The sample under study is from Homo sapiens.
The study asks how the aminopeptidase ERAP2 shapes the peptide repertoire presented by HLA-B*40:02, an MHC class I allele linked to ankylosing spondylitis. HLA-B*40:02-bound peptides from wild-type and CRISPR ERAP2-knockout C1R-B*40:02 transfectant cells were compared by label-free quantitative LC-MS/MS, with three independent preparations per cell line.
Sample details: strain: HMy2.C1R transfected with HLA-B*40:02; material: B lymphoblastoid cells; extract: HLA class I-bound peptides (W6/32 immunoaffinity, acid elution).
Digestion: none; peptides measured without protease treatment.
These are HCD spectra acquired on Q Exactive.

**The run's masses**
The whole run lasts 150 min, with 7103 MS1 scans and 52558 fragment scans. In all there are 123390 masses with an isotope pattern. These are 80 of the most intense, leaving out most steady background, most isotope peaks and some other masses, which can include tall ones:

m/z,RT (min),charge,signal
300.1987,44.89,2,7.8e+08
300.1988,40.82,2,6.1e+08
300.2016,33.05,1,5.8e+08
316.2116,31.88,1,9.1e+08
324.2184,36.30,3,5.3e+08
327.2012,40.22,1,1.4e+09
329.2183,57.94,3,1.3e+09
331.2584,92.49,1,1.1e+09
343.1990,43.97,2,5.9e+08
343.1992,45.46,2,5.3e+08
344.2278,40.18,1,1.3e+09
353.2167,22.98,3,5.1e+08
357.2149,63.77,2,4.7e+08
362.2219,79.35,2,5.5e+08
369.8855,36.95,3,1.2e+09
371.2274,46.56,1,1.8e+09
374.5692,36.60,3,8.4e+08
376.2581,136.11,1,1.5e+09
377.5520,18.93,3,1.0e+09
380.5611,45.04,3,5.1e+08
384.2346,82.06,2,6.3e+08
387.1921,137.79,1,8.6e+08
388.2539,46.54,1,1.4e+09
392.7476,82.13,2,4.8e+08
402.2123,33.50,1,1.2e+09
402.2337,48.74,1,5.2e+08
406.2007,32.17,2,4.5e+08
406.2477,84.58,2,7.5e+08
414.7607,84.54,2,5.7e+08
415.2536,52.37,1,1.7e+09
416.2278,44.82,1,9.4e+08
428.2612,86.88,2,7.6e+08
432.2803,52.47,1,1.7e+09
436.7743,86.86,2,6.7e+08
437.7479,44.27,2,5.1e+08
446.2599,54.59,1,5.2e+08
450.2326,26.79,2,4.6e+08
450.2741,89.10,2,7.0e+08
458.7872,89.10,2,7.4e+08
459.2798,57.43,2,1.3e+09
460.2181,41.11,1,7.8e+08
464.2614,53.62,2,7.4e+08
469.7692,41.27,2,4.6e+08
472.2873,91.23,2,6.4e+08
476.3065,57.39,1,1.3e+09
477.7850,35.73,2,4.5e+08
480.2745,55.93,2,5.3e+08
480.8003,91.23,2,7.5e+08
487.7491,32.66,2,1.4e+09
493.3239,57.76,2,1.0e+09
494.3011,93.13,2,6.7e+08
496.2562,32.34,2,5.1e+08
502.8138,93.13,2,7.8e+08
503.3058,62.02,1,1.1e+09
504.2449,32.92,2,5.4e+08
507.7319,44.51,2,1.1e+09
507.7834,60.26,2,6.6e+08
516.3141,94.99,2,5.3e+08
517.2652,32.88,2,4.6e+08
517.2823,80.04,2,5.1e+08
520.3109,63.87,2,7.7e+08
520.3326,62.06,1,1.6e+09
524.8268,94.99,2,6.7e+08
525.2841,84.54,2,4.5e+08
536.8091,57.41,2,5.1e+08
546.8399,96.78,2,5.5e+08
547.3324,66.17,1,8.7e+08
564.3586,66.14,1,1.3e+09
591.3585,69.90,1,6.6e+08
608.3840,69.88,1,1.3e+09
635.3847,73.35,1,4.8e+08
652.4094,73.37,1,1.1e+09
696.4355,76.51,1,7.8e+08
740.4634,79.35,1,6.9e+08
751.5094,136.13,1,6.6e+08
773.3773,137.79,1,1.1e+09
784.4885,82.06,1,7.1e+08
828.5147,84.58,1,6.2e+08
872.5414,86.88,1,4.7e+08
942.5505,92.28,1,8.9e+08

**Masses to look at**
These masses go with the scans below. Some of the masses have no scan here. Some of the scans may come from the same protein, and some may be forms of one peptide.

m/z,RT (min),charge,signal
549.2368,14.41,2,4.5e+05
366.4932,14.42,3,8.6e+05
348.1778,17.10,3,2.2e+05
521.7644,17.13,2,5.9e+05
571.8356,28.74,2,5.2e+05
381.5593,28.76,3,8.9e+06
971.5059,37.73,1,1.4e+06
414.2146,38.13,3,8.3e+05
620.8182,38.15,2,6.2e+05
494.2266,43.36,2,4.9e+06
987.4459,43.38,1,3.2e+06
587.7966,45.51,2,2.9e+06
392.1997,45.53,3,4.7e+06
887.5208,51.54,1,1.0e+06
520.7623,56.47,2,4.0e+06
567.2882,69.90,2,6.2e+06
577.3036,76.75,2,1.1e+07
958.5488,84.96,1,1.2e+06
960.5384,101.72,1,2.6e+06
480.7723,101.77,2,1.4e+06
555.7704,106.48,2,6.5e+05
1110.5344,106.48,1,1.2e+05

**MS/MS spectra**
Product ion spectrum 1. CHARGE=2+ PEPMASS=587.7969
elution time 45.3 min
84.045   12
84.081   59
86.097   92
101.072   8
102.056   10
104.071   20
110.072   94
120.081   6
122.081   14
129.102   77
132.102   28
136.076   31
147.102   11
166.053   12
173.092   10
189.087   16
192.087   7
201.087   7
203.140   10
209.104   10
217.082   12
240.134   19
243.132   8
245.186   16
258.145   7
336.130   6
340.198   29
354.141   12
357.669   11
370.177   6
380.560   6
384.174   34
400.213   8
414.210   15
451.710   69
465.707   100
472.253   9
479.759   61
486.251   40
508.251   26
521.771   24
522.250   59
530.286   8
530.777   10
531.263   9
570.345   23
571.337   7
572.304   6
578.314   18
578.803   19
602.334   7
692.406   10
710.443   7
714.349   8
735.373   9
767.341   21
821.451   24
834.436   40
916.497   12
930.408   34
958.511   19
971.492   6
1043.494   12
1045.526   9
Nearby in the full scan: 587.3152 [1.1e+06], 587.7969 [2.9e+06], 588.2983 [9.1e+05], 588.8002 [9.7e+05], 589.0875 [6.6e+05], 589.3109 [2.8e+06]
Proposed peptides:
- SEHERQYLL - secure, 99%
Protein: DNA-directed RNA polymerase III subunit RPC5 (POLR3E, Q9NVU0)
Peak labels: [(465.71, "b7++"), (110.07, "imm. H"), (86.10, "imm. L/I"), (479.76, "y7++"), (522.25, "b8++"), (384.17, "b6++"), (930.41, "b7+"), (136.08, "imm. Y"), (132.10, "y1+"), (821.45, "y6+"), (767.34, "b6+"), (958.51, "y7+"), (245.19, "y2+"), (189.09, "a2+"), (414.21, "internal ERQ"), (217.08, "b2+"), (1043.49, "b8+"), (354.14, "b3+"), (84.05, "imm. E-H2O"), (102.06, "imm. E"), (692.41, "y5+"), (101.07, "imm. Q"), (336.13, "b3-H2O+")]
Likely interfering peptide: KESQVYVHAL/2 at m/z 587.32, with y2+ 203.14, b2+ 258.15, y3+ 340.20, b5+ 572.30, y5+ 602.33, b6+ 735.37, b7+ 834.44, b8+ 971.49, y9+ 1045.53

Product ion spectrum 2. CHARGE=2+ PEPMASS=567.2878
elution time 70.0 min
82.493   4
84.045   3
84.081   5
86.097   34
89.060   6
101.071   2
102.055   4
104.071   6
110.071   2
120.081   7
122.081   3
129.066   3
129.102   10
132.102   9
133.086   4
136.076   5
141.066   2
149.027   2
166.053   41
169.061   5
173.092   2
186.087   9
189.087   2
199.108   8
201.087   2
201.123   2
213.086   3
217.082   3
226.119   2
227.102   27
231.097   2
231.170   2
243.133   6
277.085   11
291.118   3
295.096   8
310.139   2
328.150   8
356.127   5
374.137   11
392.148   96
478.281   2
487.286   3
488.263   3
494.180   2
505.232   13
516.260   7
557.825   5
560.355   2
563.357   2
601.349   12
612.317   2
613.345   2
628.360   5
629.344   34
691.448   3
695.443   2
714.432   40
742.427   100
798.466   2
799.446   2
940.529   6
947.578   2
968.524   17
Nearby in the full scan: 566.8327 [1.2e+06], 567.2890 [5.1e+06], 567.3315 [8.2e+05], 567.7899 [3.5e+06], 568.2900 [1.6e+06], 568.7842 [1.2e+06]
Proposed peptides:
- RDMIILPEM[+15.9949] - secure, 99%
Protein: Small ribosomal subunit protein uS19 (RPS15, P62841)
Peak labels: [(742.43, "b6+"), (392.15, "y3+"), (166.05, "y1+"), (714.43, "a6+"), (86.10, "imm. L/I"), (629.34, "b5+"), (227.10, "internal PE"), (968.52, "b8+"), (505.23, "y4+"), (601.35, "a5+"), (374.14, "y3-H2O+"), (277.09, "y2-H2O+"), (295.10, "y2+"), (199.11, "internal PE-CO"), (328.15, "y3-CH4SO+"), (516.26, "b4+"), (940.53, "a8+"), (102.06, "imm. E"), (84.05, "imm. E-H2O"), (488.26, "a4+"), (612.32, "b5-NH3+"), (231.10, "y2-CH4SO+")]

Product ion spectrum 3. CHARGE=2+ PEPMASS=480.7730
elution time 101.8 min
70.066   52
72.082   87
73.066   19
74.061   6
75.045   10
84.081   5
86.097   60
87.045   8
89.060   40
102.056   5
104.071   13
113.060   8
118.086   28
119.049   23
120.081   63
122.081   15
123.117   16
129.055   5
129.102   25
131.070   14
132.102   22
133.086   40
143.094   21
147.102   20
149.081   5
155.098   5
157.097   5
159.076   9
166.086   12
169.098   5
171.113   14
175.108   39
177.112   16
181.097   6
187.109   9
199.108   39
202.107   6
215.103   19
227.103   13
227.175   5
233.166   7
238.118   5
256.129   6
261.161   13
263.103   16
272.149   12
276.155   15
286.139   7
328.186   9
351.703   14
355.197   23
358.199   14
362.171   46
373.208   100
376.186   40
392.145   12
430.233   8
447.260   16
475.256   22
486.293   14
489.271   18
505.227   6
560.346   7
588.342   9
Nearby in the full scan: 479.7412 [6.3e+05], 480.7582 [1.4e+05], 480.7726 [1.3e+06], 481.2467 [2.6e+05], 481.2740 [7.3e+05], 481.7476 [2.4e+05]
Proposed peptides:
- VDFLLPTGV - secure, 99%
Protein: Phosphatidylinositol 4,5-bisphosphate 3-kinase catalytic subunit delta isoform (PIK3CD, O00329)
Peak labels: [(373.21, "y4+"), (72.08, "imm. V"), (120.08, "imm. F"), (86.10, "imm. L/I"), (70.07, "imm. P"), (362.17, "b3+"), (376.19, "internal DFL"), (199.11, "internal PT"), (175.11, "y2+"), (118.09, "y1+"), (355.20, "y4-H2O+"), (475.26, "b4+"), (215.10, "b2+"), (489.27, "internal DFLL"), (263.10, "internal DF"), (447.26, "a4+"), (276.16, "y3+"), (486.29, "y5+"), (171.11, "internal PT-CO"), (261.16, "internal FL"), (187.11, "a2+"), (159.08, "internal TG"), (588.34, "b5+"), (560.35, "a5+"), (233.17, "internal FL-CO"), (74.06, "imm. T"), (181.10, "internal PT-H2O"), (256.13, "internal PTG"), (238.12, "internal PTG-H2O"), (227.18, "internal LL"), (157.10, "y2-H2O+")]

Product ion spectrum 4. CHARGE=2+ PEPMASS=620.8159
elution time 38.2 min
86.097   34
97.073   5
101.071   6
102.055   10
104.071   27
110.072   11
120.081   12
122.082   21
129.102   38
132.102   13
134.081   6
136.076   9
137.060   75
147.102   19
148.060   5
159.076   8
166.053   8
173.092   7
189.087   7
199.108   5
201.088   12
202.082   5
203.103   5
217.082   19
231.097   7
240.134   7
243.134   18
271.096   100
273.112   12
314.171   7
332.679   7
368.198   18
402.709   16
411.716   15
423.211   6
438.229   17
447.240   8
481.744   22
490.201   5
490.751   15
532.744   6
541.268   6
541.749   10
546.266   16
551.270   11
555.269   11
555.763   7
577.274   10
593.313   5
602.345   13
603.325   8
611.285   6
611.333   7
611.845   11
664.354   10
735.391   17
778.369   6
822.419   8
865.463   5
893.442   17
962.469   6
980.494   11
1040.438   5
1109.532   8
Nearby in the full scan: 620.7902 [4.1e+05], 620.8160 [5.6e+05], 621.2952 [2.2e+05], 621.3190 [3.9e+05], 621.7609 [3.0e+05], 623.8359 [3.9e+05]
Proposed peptides:
- REHQLASASEL - secure, 99%
Protein: Protein ZNRD2 (ZNRD2, O60232)
Peak labels: [(86.10, "imm. L/I"), (481.74, "b9-H2O++"), (368.20, "b6++"), (243.13, "y2-H2O+"), (735.39, "b6+"), (438.23, "b8-H2O++"), (546.27, "b10-H2O++"), (402.71, "b7-H2O++"), (411.72, "b7++"), (490.75, "b9++"), (132.10, "y1+"), (110.07, "imm. H"), (980.49, "b9+"), (551.27, "b4+"), (555.27, "b10++"), (664.35, "b5+"), (102.06, "imm. E"), (447.24, "b8++"), (1109.53, "b10+"), (822.42, "b7+"), (332.68, "b5++"), (962.47, "b9-H2O+"), (423.21, "b3+"), (101.07, "imm. Q")]

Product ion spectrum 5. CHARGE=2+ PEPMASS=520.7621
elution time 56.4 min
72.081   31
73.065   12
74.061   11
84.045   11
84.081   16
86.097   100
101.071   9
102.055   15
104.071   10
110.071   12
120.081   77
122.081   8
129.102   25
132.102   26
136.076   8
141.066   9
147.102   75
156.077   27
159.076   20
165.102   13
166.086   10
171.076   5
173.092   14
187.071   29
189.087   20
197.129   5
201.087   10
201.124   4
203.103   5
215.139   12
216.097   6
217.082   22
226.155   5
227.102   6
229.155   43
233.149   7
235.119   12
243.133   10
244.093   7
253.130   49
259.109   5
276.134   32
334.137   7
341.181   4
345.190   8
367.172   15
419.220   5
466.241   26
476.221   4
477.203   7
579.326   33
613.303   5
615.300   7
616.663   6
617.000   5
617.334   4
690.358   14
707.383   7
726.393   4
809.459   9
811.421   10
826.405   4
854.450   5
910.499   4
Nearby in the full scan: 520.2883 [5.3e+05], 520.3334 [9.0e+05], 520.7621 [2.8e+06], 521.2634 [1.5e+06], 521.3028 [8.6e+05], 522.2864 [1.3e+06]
Proposed peptides:
- GEFQIVNPH - secure, 99%
Protein: Ribonucleoside-diphosphate reductase large subunit (RRM1, P23921)
Peak labels: [(86.10, "imm. L/I"), (120.08, "imm. F"), (253.13, "y2+"), (579.33, "y5+"), (276.13, "internal FQ"), (72.08, "imm. V"), (187.07, "b2+"), (156.08, "y1+"), (466.24, "y4+"), (159.08, "a2+"), (367.17, "y3+"), (102.06, "imm. E"), (690.36, "y6-NH3+"), (110.07, "imm. H"), (235.12, "y2-H2O+"), (84.05, "imm. E-H2O"), (101.07, "imm. Q"), (334.14, "b3+"), (707.38, "y6+"), (419.22, "y7-NH3++"), (854.45, "y7+")]

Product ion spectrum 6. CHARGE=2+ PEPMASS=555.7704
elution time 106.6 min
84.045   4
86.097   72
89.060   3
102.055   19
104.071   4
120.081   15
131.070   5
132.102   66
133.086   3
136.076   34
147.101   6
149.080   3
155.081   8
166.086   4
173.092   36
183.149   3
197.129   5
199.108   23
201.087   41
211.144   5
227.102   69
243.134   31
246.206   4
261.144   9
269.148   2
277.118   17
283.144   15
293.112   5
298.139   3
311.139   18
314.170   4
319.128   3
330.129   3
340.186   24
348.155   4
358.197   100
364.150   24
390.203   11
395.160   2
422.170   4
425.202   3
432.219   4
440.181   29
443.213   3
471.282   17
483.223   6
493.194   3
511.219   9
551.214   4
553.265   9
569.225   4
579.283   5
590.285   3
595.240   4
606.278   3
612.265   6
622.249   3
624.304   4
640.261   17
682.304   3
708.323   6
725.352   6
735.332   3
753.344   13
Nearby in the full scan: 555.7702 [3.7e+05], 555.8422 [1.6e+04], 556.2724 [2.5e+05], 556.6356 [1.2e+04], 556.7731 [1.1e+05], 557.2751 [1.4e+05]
Proposed peptides:
- AEYFELPEL - secure, 99%
Protein: BTB/POZ domain-containing protein KCTD12 (KCTD12, Q96CX2)
Peak labels: [(358.20, "y3+"), (86.10, "imm. L/I"), (227.10, "internal PE"), (132.10, "y1+"), (201.09, "b2+"), (173.09, "a2+"), (136.08, "imm. Y"), (243.13, "y2-H2O+"), (440.18, "internal EYF"), (340.19, "y3-H2O+"), (364.15, "b3+"), (199.11, "internal PE-CO"), (102.06, "imm. E"), (311.14, "internal YF"), (640.26, "b5+"), (471.28, "y4+"), (277.12, "internal FE"), (283.14, "internal YF-CO"), (120.08, "imm. F"), (753.34, "b6+"), (390.20, "internal FEL"), (511.22, "b4+"), (553.27, "internal YFEL"), (261.14, "y2+"), (725.35, "a6+"), (483.22, "a4+"), (612.27, "a5+"), (211.14, "internal LP"), (293.11, "internal EY"), (84.05, "imm. E-H2O"), (422.17, "internal EYF-H2O"), (569.23, "internal EYFE"), (622.25, "b5-H2O+"), (735.33, "b6-H2O+"), (183.15, "internal LP-CO")]

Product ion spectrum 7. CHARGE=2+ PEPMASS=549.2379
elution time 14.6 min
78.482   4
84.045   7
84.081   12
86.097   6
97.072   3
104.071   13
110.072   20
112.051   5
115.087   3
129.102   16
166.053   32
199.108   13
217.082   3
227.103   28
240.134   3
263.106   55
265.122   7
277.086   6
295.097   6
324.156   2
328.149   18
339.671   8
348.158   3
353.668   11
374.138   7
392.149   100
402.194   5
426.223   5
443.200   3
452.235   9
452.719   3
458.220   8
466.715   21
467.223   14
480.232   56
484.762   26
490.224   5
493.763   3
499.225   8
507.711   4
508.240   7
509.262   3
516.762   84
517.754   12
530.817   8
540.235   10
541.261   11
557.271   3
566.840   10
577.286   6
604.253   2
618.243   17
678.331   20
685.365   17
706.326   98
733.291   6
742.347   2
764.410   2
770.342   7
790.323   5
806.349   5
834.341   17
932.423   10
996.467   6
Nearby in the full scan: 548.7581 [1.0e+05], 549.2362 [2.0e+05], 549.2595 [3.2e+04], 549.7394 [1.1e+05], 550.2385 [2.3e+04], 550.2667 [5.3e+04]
Proposed peptides:
- REGHPEPEM[+15.9949] - secure, 99%
Protein: Zinc finger protein 697 (ZNF697, Q5TEC3)
Peak labels: [(392.15, "y3+"), (706.33, "b6+"), (480.23, "b4+"), (166.05, "y1+"), (227.10, "internal PE"), (466.72, "b8++"), (110.07, "imm. H"), (678.33, "a6+"), (328.15, "y3-CH4SO+"), (618.24, "y5+"), (199.11, "internal PE-CO"), (353.67, "b6++"), (540.24, "precursor-H2O++"), (932.42, "b8+"), (452.24, "a4+"), (374.14, "y3-H2O+"), (84.05, "imm. E-H2O"), (277.09, "y2-H2O+"), (577.29, "b5+"), (295.10, "y2+"), (402.19, "b7++"), (324.16, "internal PEP")]

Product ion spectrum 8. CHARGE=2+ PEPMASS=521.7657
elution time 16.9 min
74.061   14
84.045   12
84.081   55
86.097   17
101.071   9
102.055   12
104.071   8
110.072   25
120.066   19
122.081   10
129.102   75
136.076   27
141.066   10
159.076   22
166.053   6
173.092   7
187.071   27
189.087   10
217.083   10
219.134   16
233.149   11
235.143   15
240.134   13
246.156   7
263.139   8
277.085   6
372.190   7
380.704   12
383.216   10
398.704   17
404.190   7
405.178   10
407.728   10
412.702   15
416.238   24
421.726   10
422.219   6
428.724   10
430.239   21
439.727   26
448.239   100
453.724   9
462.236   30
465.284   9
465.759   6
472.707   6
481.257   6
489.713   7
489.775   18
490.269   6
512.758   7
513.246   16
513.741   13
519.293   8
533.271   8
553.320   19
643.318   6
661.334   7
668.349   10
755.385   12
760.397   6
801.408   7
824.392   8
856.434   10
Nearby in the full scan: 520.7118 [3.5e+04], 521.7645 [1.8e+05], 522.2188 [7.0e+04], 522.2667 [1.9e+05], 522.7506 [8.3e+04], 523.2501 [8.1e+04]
Proposed peptides:
- KEM[+15.9949]KQYVT - secure, 99%
Protein: Phosphatidylinositol 3,4,5-trisphosphate-dependent Rac exchanger 1 protein (PREX1, Q8TCU6)
Peak labels: [(84.08, "imm. K-NH3"), (462.24, "b7++"), (136.08, "imm. Y"), (120.07, "y1+"), (513.25, "precursor-NH3++"), (219.13, "y2+"), (412.70, "b6++"), (74.06, "imm. T"), (240.13, "b2-H2O+"), (102.06, "y1-H2O+"), (84.05, "imm. E-H2O"), (405.18, "b3+"), (101.07, "imm. Q"), (453.72, "b7-NH3++"), (824.39, "b6+"), (519.29, "internal KQYV"), (533.27, "b4+"), (512.76, "precursor-H2O++"), (404.19, "b6-NH3++"), (661.33, "b5+"), (760.40, "b6-CH4SO+"), (643.32, "b5-H2O+")]

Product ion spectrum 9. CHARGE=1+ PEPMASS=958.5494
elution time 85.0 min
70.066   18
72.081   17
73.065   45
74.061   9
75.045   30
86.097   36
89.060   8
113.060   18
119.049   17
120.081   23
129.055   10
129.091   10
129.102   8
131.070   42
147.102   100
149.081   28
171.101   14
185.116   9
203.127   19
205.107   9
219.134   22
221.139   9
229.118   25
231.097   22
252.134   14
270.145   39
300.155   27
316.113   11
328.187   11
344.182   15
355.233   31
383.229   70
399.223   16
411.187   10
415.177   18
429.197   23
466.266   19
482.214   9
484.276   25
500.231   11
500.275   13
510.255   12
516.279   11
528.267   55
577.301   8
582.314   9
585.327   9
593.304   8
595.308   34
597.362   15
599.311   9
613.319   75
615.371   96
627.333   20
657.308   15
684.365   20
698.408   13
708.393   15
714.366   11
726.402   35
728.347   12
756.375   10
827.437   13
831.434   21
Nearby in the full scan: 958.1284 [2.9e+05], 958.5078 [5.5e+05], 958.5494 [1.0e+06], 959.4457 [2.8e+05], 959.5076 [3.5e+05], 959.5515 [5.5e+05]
Proposed peptides:
- TEIPTAITI - probable, 95%
Protein: Inositol 1,4,5-trisphosphate-gated calcium channel ITPR3 (ITPR3, Q14573)
Peak labels: [(615.37, "y6+"), (613.32, "b6+"), (383.23, "internal IPTA"), (270.15, "internal PTA"), (86.10, "imm. L/I"), (726.40, "b7+"), (595.31, "b6-H2O+"), (484.28, "internal PTAIT"), (231.10, "b2+"), (70.07, "imm. P"), (708.39, "b7-H2O+"), (597.36, "y6-H2O+"), (344.18, "b3+"), (252.13, "internal PTA-H2O"), (698.41, "a7+"), (74.06, "a1+"), (585.33, "a6+")]

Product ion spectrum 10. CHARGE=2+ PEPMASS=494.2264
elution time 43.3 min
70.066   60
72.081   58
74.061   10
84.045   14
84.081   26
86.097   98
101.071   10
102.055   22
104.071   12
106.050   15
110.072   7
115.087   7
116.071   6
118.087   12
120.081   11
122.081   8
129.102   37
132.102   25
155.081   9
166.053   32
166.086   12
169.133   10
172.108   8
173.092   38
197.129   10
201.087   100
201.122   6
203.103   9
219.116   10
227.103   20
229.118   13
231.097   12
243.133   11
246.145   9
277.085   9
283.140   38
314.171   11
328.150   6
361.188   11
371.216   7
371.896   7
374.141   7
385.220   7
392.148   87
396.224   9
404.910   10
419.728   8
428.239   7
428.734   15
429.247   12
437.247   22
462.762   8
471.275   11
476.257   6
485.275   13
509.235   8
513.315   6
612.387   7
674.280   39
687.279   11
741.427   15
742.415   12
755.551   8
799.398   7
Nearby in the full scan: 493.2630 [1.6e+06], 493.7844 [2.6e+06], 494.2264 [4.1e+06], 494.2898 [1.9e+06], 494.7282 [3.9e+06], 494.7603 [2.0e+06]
Proposed peptides:
- AELPGQPEM[+15.9949] - probable, 95%
Protein: Ras-responsive element-binding protein 1 (RREB1, Q92766)
Peak labels: [(201.09, "b2+"), (86.10, "imm. L/I"), (392.15, "y3+"), (70.07, "imm. P"), (674.28, "y6+"), (283.14, "internal PGQ"), (173.09, "a2+"), (166.05, "y1+"), (102.06, "imm. E"), (227.10, "internal PE"), (84.05, "imm. E-H2O"), (231.10, "y2-CH4SO+"), (314.17, "b3+"), (243.13, "internal EL"), (101.07, "imm. Q"), (277.09, "y2-H2O+"), (396.22, "internal LPGQ"), (155.08, "internal PG"), (509.24, "internal PGQPE"), (374.14, "y3-H2O+"), (328.15, "y3-CH4SO+")]

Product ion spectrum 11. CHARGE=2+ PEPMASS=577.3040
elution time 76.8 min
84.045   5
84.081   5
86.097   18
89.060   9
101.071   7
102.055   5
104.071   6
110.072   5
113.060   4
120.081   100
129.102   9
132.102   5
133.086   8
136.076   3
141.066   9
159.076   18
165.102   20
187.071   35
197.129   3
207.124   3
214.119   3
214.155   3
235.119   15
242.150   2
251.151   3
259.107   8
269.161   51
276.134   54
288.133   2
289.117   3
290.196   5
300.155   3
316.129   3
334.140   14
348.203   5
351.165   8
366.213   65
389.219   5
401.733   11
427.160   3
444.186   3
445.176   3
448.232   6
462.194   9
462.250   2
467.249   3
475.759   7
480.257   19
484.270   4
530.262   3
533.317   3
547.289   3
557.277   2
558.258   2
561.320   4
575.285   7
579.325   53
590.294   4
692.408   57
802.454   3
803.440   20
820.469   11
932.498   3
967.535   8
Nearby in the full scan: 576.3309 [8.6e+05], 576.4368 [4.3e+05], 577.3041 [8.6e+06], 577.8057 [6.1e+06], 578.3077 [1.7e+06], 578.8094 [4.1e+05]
Against scan 5, this peptide measures about 113.08 Da heavier. Shared peaks include scan 5's b2+ and b3+. Shifted by that mass: that scan's y1+ to 269.16 (y2+ here), y2+ to 366.21 (y3+ here), y3+ to 480.26 (y4+ here), y4+ to 579.33 (y5+ here), y5+ to 692.41 (y6+ here).
Proposed peptides:
- GEFQIVNPHL - secure, 99%
Protein: Ribonucleoside-diphosphate reductase large subunit (RRM1, P23921)
Peak labels: [(120.08, "imm. F"), (366.21, "y3+"), (692.41, "y6+"), (276.13, "internal FQ"), (579.33, "y5+"), (269.16, "y2+"), (187.07, "b2+"), (803.44, "y7-NH3+"), (480.26, "y4+"), (159.08, "a2+"), (86.10, "imm. L/I"), (235.12, "internal PH"), (334.14, "b3+"), (820.47, "y7+"), (462.19, "b4+"), (967.54, "y8+"), (101.07, "imm. Q"), (575.29, "b5+"), (475.76, "y8-NH3++"), (448.23, "internal VNPH"), (102.06, "imm. E"), (389.22, "internal FQI"), (132.10, "y1+"), (110.07, "imm. H"), (348.20, "y3-H2O+"), (84.05, "imm. E-H2O"), (484.27, "y8++"), (316.13, "b3-H2O+"), (547.29, "a5+"), (251.15, "y2-H2O+"), (207.12, "internal PH-CO"), (214.16, "internal QI-CO"), (445.18, "b4-NH3+"), (214.12, "internal VN"), (444.19, "b4-H2O+"), (558.26, "b5-NH3+"), (242.15, "internal QI"), (557.28, "b5-H2O+")]

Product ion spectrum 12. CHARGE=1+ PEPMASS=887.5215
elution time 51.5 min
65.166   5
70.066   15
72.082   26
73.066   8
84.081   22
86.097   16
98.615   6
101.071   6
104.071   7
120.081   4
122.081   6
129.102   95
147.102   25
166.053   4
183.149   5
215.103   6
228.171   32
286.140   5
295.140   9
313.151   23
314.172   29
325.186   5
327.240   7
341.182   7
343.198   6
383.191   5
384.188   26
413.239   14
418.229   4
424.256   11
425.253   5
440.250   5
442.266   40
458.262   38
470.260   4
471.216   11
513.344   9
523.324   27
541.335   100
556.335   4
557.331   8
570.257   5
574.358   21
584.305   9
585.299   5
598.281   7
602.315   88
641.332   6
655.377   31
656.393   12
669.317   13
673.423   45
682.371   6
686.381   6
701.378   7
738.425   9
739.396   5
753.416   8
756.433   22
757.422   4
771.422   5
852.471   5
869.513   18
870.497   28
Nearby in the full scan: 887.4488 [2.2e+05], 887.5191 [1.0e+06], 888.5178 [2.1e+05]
Proposed peptides:
- VDVVNKTL - secure, 98%
Protein: Carotenoid-cleaving dioxygenase, mitochondrial (BCO2, Q9BYV7)
Peak labels: [(673.42, "y6+"), (458.26, "y4-NH3+"), (655.38, "b6+"), (314.17, "b3+"), (870.50, "precursor-NH3+"), (72.08, "imm. V"), (84.08, "imm. K-NH3"), (574.36, "y5+"), (869.51, "precursor-H2O+"), (86.10, "imm. L/I"), (413.24, "b4+"), (656.39, "y6-NH3+"), (557.33, "y5-NH3+"), (215.10, "b2+"), (771.42, "y7-NH3+"), (739.40, "b7-NH3+")]
Likely interfering peptide: GEVPSQASL/1 at m/z 887.45, with b3+ 286.14, b4+ 383.19, y4+ 418.23, b6+ 598.28, y6+ 602.32, b7+ 669.32, y7+ 701.38

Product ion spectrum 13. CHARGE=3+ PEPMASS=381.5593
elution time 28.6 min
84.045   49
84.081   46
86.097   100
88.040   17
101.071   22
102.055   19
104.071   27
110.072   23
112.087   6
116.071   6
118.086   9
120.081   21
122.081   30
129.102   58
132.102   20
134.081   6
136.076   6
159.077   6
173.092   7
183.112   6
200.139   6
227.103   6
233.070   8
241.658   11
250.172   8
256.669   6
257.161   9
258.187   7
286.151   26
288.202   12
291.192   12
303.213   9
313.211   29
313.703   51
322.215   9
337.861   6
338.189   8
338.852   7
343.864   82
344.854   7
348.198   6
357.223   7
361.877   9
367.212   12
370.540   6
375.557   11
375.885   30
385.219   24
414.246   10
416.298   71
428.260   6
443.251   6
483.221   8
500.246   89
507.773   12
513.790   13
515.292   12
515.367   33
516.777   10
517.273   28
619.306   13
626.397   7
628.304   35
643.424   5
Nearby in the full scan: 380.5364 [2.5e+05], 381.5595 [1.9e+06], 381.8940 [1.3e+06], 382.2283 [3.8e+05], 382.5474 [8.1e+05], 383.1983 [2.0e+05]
Proposed peptides:
- REVDQVKRL - secure, 99%
Protein: Marginal zone B- and B1-cell-specific protein (MZB1, Q8WU39)
Peak labels: [(86.10, "imm. L/I"), (500.25, "b4+"), (416.30, "y3+"), (313.70, "y5-NH3++"), (84.05, "imm. E-H2O"), (84.08, "imm. K-NH3"), (628.30, "b5+"), (515.37, "y4+"), (375.89, "precursor-NH3+++"), (286.15, "b2+"), (385.22, "b3+"), (101.07, "imm. Q"), (132.10, "y1+"), (102.06, "imm. E"), (88.04, "imm. D"), (288.20, "y2+"), (367.21, "b3-H2O+"), (375.56, "precursor-H2O+++"), (322.22, "y5++"), (483.22, "b4-NH3+"), (258.19, "y4++"), (626.40, "y5-NH3+"), (357.22, "a3+"), (200.14, "y3-NH3++"), (112.09, "imm. R-NH3"), (643.42, "y5+")]

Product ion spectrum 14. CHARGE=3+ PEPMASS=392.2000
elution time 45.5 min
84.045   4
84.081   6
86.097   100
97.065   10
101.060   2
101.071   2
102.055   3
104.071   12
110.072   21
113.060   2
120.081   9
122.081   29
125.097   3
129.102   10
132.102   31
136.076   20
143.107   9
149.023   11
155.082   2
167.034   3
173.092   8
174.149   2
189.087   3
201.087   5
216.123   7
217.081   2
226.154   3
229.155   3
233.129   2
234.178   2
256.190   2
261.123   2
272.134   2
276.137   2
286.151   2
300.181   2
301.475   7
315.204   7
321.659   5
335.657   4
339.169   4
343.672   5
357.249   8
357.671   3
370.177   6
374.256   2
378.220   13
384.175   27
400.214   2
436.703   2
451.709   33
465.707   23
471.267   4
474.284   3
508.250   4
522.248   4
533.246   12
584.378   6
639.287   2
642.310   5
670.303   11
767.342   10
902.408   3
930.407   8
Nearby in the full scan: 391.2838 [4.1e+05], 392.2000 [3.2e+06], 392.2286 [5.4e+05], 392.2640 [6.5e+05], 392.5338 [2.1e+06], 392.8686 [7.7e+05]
Same neutral mass as scan 1, at another charge and at about the same time. Recurring here: that scan's b2+, b6+, b6++, b7+, b7++, b8++ and y1+.
Proposed peptides:
- SEHERQYLL - secure, 98%
Protein: DNA-directed RNA polymerase III subunit RPC5 (POLR3E, Q9NVU0)
Peak labels: [(86.10, "imm. L/I"), (132.10, "y1+"), (384.18, "b6++"), (465.71, "b7++"), (110.07, "imm. H"), (136.08, "imm. Y"), (767.34, "b6+"), (930.41, "b7+"), (84.05, "imm. E-H2O"), (522.25, "b8++"), (102.06, "imm. E"), (189.09, "a2+"), (902.41, "a7+"), (639.29, "b5+"), (101.07, "imm. Q"), (217.08, "b2+"), (286.15, "internal ER")]

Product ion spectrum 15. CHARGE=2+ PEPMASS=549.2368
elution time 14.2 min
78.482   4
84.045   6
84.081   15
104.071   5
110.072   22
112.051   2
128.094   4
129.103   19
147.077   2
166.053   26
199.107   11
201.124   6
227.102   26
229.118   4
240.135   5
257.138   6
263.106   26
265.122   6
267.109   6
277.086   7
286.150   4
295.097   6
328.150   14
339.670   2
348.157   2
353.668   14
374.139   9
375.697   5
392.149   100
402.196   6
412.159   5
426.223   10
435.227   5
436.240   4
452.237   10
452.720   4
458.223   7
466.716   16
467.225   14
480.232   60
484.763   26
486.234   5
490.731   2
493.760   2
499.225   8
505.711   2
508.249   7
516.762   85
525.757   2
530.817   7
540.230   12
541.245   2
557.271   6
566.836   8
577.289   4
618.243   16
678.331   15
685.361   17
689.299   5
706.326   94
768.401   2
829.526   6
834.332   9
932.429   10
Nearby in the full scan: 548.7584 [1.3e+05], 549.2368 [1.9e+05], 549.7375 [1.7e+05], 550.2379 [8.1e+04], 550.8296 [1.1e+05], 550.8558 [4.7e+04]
Same precursor as scan 7 and at about the same time. Recurring here: scan 7's b6++, b7++, b8+, b8++, y1+, y2+, y3+ and y5+.
Proposed peptides:
- REGHPEPEM[+15.9949] - secure, 99%
Protein: Zinc finger protein 697 (ZNF697, Q5TEC3)
Peak labels: [(392.15, "y3+"), (706.33, "b6+"), (480.23, "b4+"), (166.05, "y1+"), (227.10, "internal PE"), (110.07, "imm. H"), (618.24, "y5+"), (466.72, "b8++"), (678.33, "a6+"), (328.15, "y3-CH4SO+"), (353.67, "b6++"), (540.23, "precursor-H2O++"), (199.11, "internal PE-CO"), (932.43, "b8+"), (452.24, "a4+"), (374.14, "y3-H2O+"), (277.09, "y2-H2O+"), (84.05, "imm. E-H2O"), (295.10, "y2+"), (402.20, "b7++"), (689.30, "b6-NH3+"), (577.29, "b5+"), (286.15, "b2+")]

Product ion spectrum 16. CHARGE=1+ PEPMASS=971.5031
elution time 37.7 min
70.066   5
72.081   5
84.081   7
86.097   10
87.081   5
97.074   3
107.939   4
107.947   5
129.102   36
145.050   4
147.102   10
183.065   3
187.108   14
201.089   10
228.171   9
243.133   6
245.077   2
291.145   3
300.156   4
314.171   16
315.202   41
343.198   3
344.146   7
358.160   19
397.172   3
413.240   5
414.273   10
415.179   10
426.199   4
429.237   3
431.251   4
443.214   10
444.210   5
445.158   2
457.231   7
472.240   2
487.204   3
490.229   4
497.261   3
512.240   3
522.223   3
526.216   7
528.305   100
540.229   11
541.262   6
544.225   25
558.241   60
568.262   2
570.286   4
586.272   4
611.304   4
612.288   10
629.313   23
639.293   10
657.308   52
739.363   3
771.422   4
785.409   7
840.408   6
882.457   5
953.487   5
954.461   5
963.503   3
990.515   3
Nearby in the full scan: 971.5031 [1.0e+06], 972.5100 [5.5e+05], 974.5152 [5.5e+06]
Proposed peptides:
- AEIEDVKPA - secure, 99%
Protein: NADH dehydrogenase [ubiquinone] 1 alpha subcomplex subunit 9, mitochondrial (NDUFA9, Q16795)
Peak labels: [(558.24, "b5+"), (657.31, "b6+"), (315.20, "y3+"), (629.31, "a6+"), (358.16, "internal IED"), (314.17, "b3+"), (187.11, "y2+"), (540.23, "b5-H2O+"), (443.21, "b4+"), (414.27, "y4+"), (639.29, "b6-H2O+"), (86.10, "imm. L/I"), (201.09, "b2+"), (228.17, "internal VK"), (785.41, "b7+"), (457.23, "internal IEDV"), (344.15, "internal EDV"), (84.08, "imm. K-NH3"), (243.13, "internal EI"), (72.08, "imm. V"), (953.49, "precursor-H2O+"), (70.07, "imm. P"), (882.46, "b8+"), (771.42, "y7+"), (343.20, "internal DVK"), (487.20, "internal EIED"), (472.24, "internal EDVK"), (245.08, "internal ED")]

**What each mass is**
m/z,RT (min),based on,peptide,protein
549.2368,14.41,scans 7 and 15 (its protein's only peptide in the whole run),REGHPEPEM[+15.9949],ZNF697 (rests on one peptide)
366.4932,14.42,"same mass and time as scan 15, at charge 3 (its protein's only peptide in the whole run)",REGHPEPEM[+15.9949],ZNF697 (rests on one peptide)
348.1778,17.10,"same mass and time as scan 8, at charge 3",KEM[+15.9949]KQYVT,PREX1
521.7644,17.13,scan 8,KEM[+15.9949]KQYVT,PREX1
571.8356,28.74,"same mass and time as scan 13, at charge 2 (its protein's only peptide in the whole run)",REVDQVKRL,MZB1 (rests on one peptide)
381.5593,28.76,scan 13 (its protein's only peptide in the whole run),REVDQVKRL,MZB1 (rests on one peptide)
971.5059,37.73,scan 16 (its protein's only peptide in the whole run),AEIEDVKPA,NDUFA9 (rests on one peptide)
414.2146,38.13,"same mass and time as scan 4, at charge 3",REHQLASASEL,ZNRD2
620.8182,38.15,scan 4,REHQLASASEL,ZNRD2
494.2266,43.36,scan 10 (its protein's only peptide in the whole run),AELPGQPEM[+15.9949],RREB1 (rests on one peptide)
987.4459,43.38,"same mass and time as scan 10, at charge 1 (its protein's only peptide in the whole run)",AELPGQPEM[+15.9949],RREB1 (rests on one peptide)
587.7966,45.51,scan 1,SEHERQYLL,POLR3E
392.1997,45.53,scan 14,SEHERQYLL,POLR3E
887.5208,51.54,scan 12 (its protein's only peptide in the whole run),VDVVNKTL,BCO2 (rests on one peptide)
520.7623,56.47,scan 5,GEFQIVNPH,RRM1
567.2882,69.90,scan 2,RDMIILPEM[+15.9949],RPS15
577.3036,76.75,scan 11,GEFQIVNPHL,RRM1
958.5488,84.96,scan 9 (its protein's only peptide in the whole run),TEIPTAITI,ITPR3 (rests on one peptide)
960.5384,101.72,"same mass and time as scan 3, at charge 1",VDFLLPTGV,PIK3CD
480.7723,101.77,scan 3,VDFLLPTGV,PIK3CD
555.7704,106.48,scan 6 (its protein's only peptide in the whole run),AEYFELPEL,KCTD12 (rests on one peptide)
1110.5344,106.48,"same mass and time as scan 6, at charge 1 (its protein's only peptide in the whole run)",AEYFELPEL,KCTD12 (rests on one peptide)

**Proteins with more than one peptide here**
- Scans 5 and 11: 2 peptides of Ribonucleoside-diphosphate reductase large subunit (RRM1, P23921). These scans cover residues 632-641 of its 792 residues.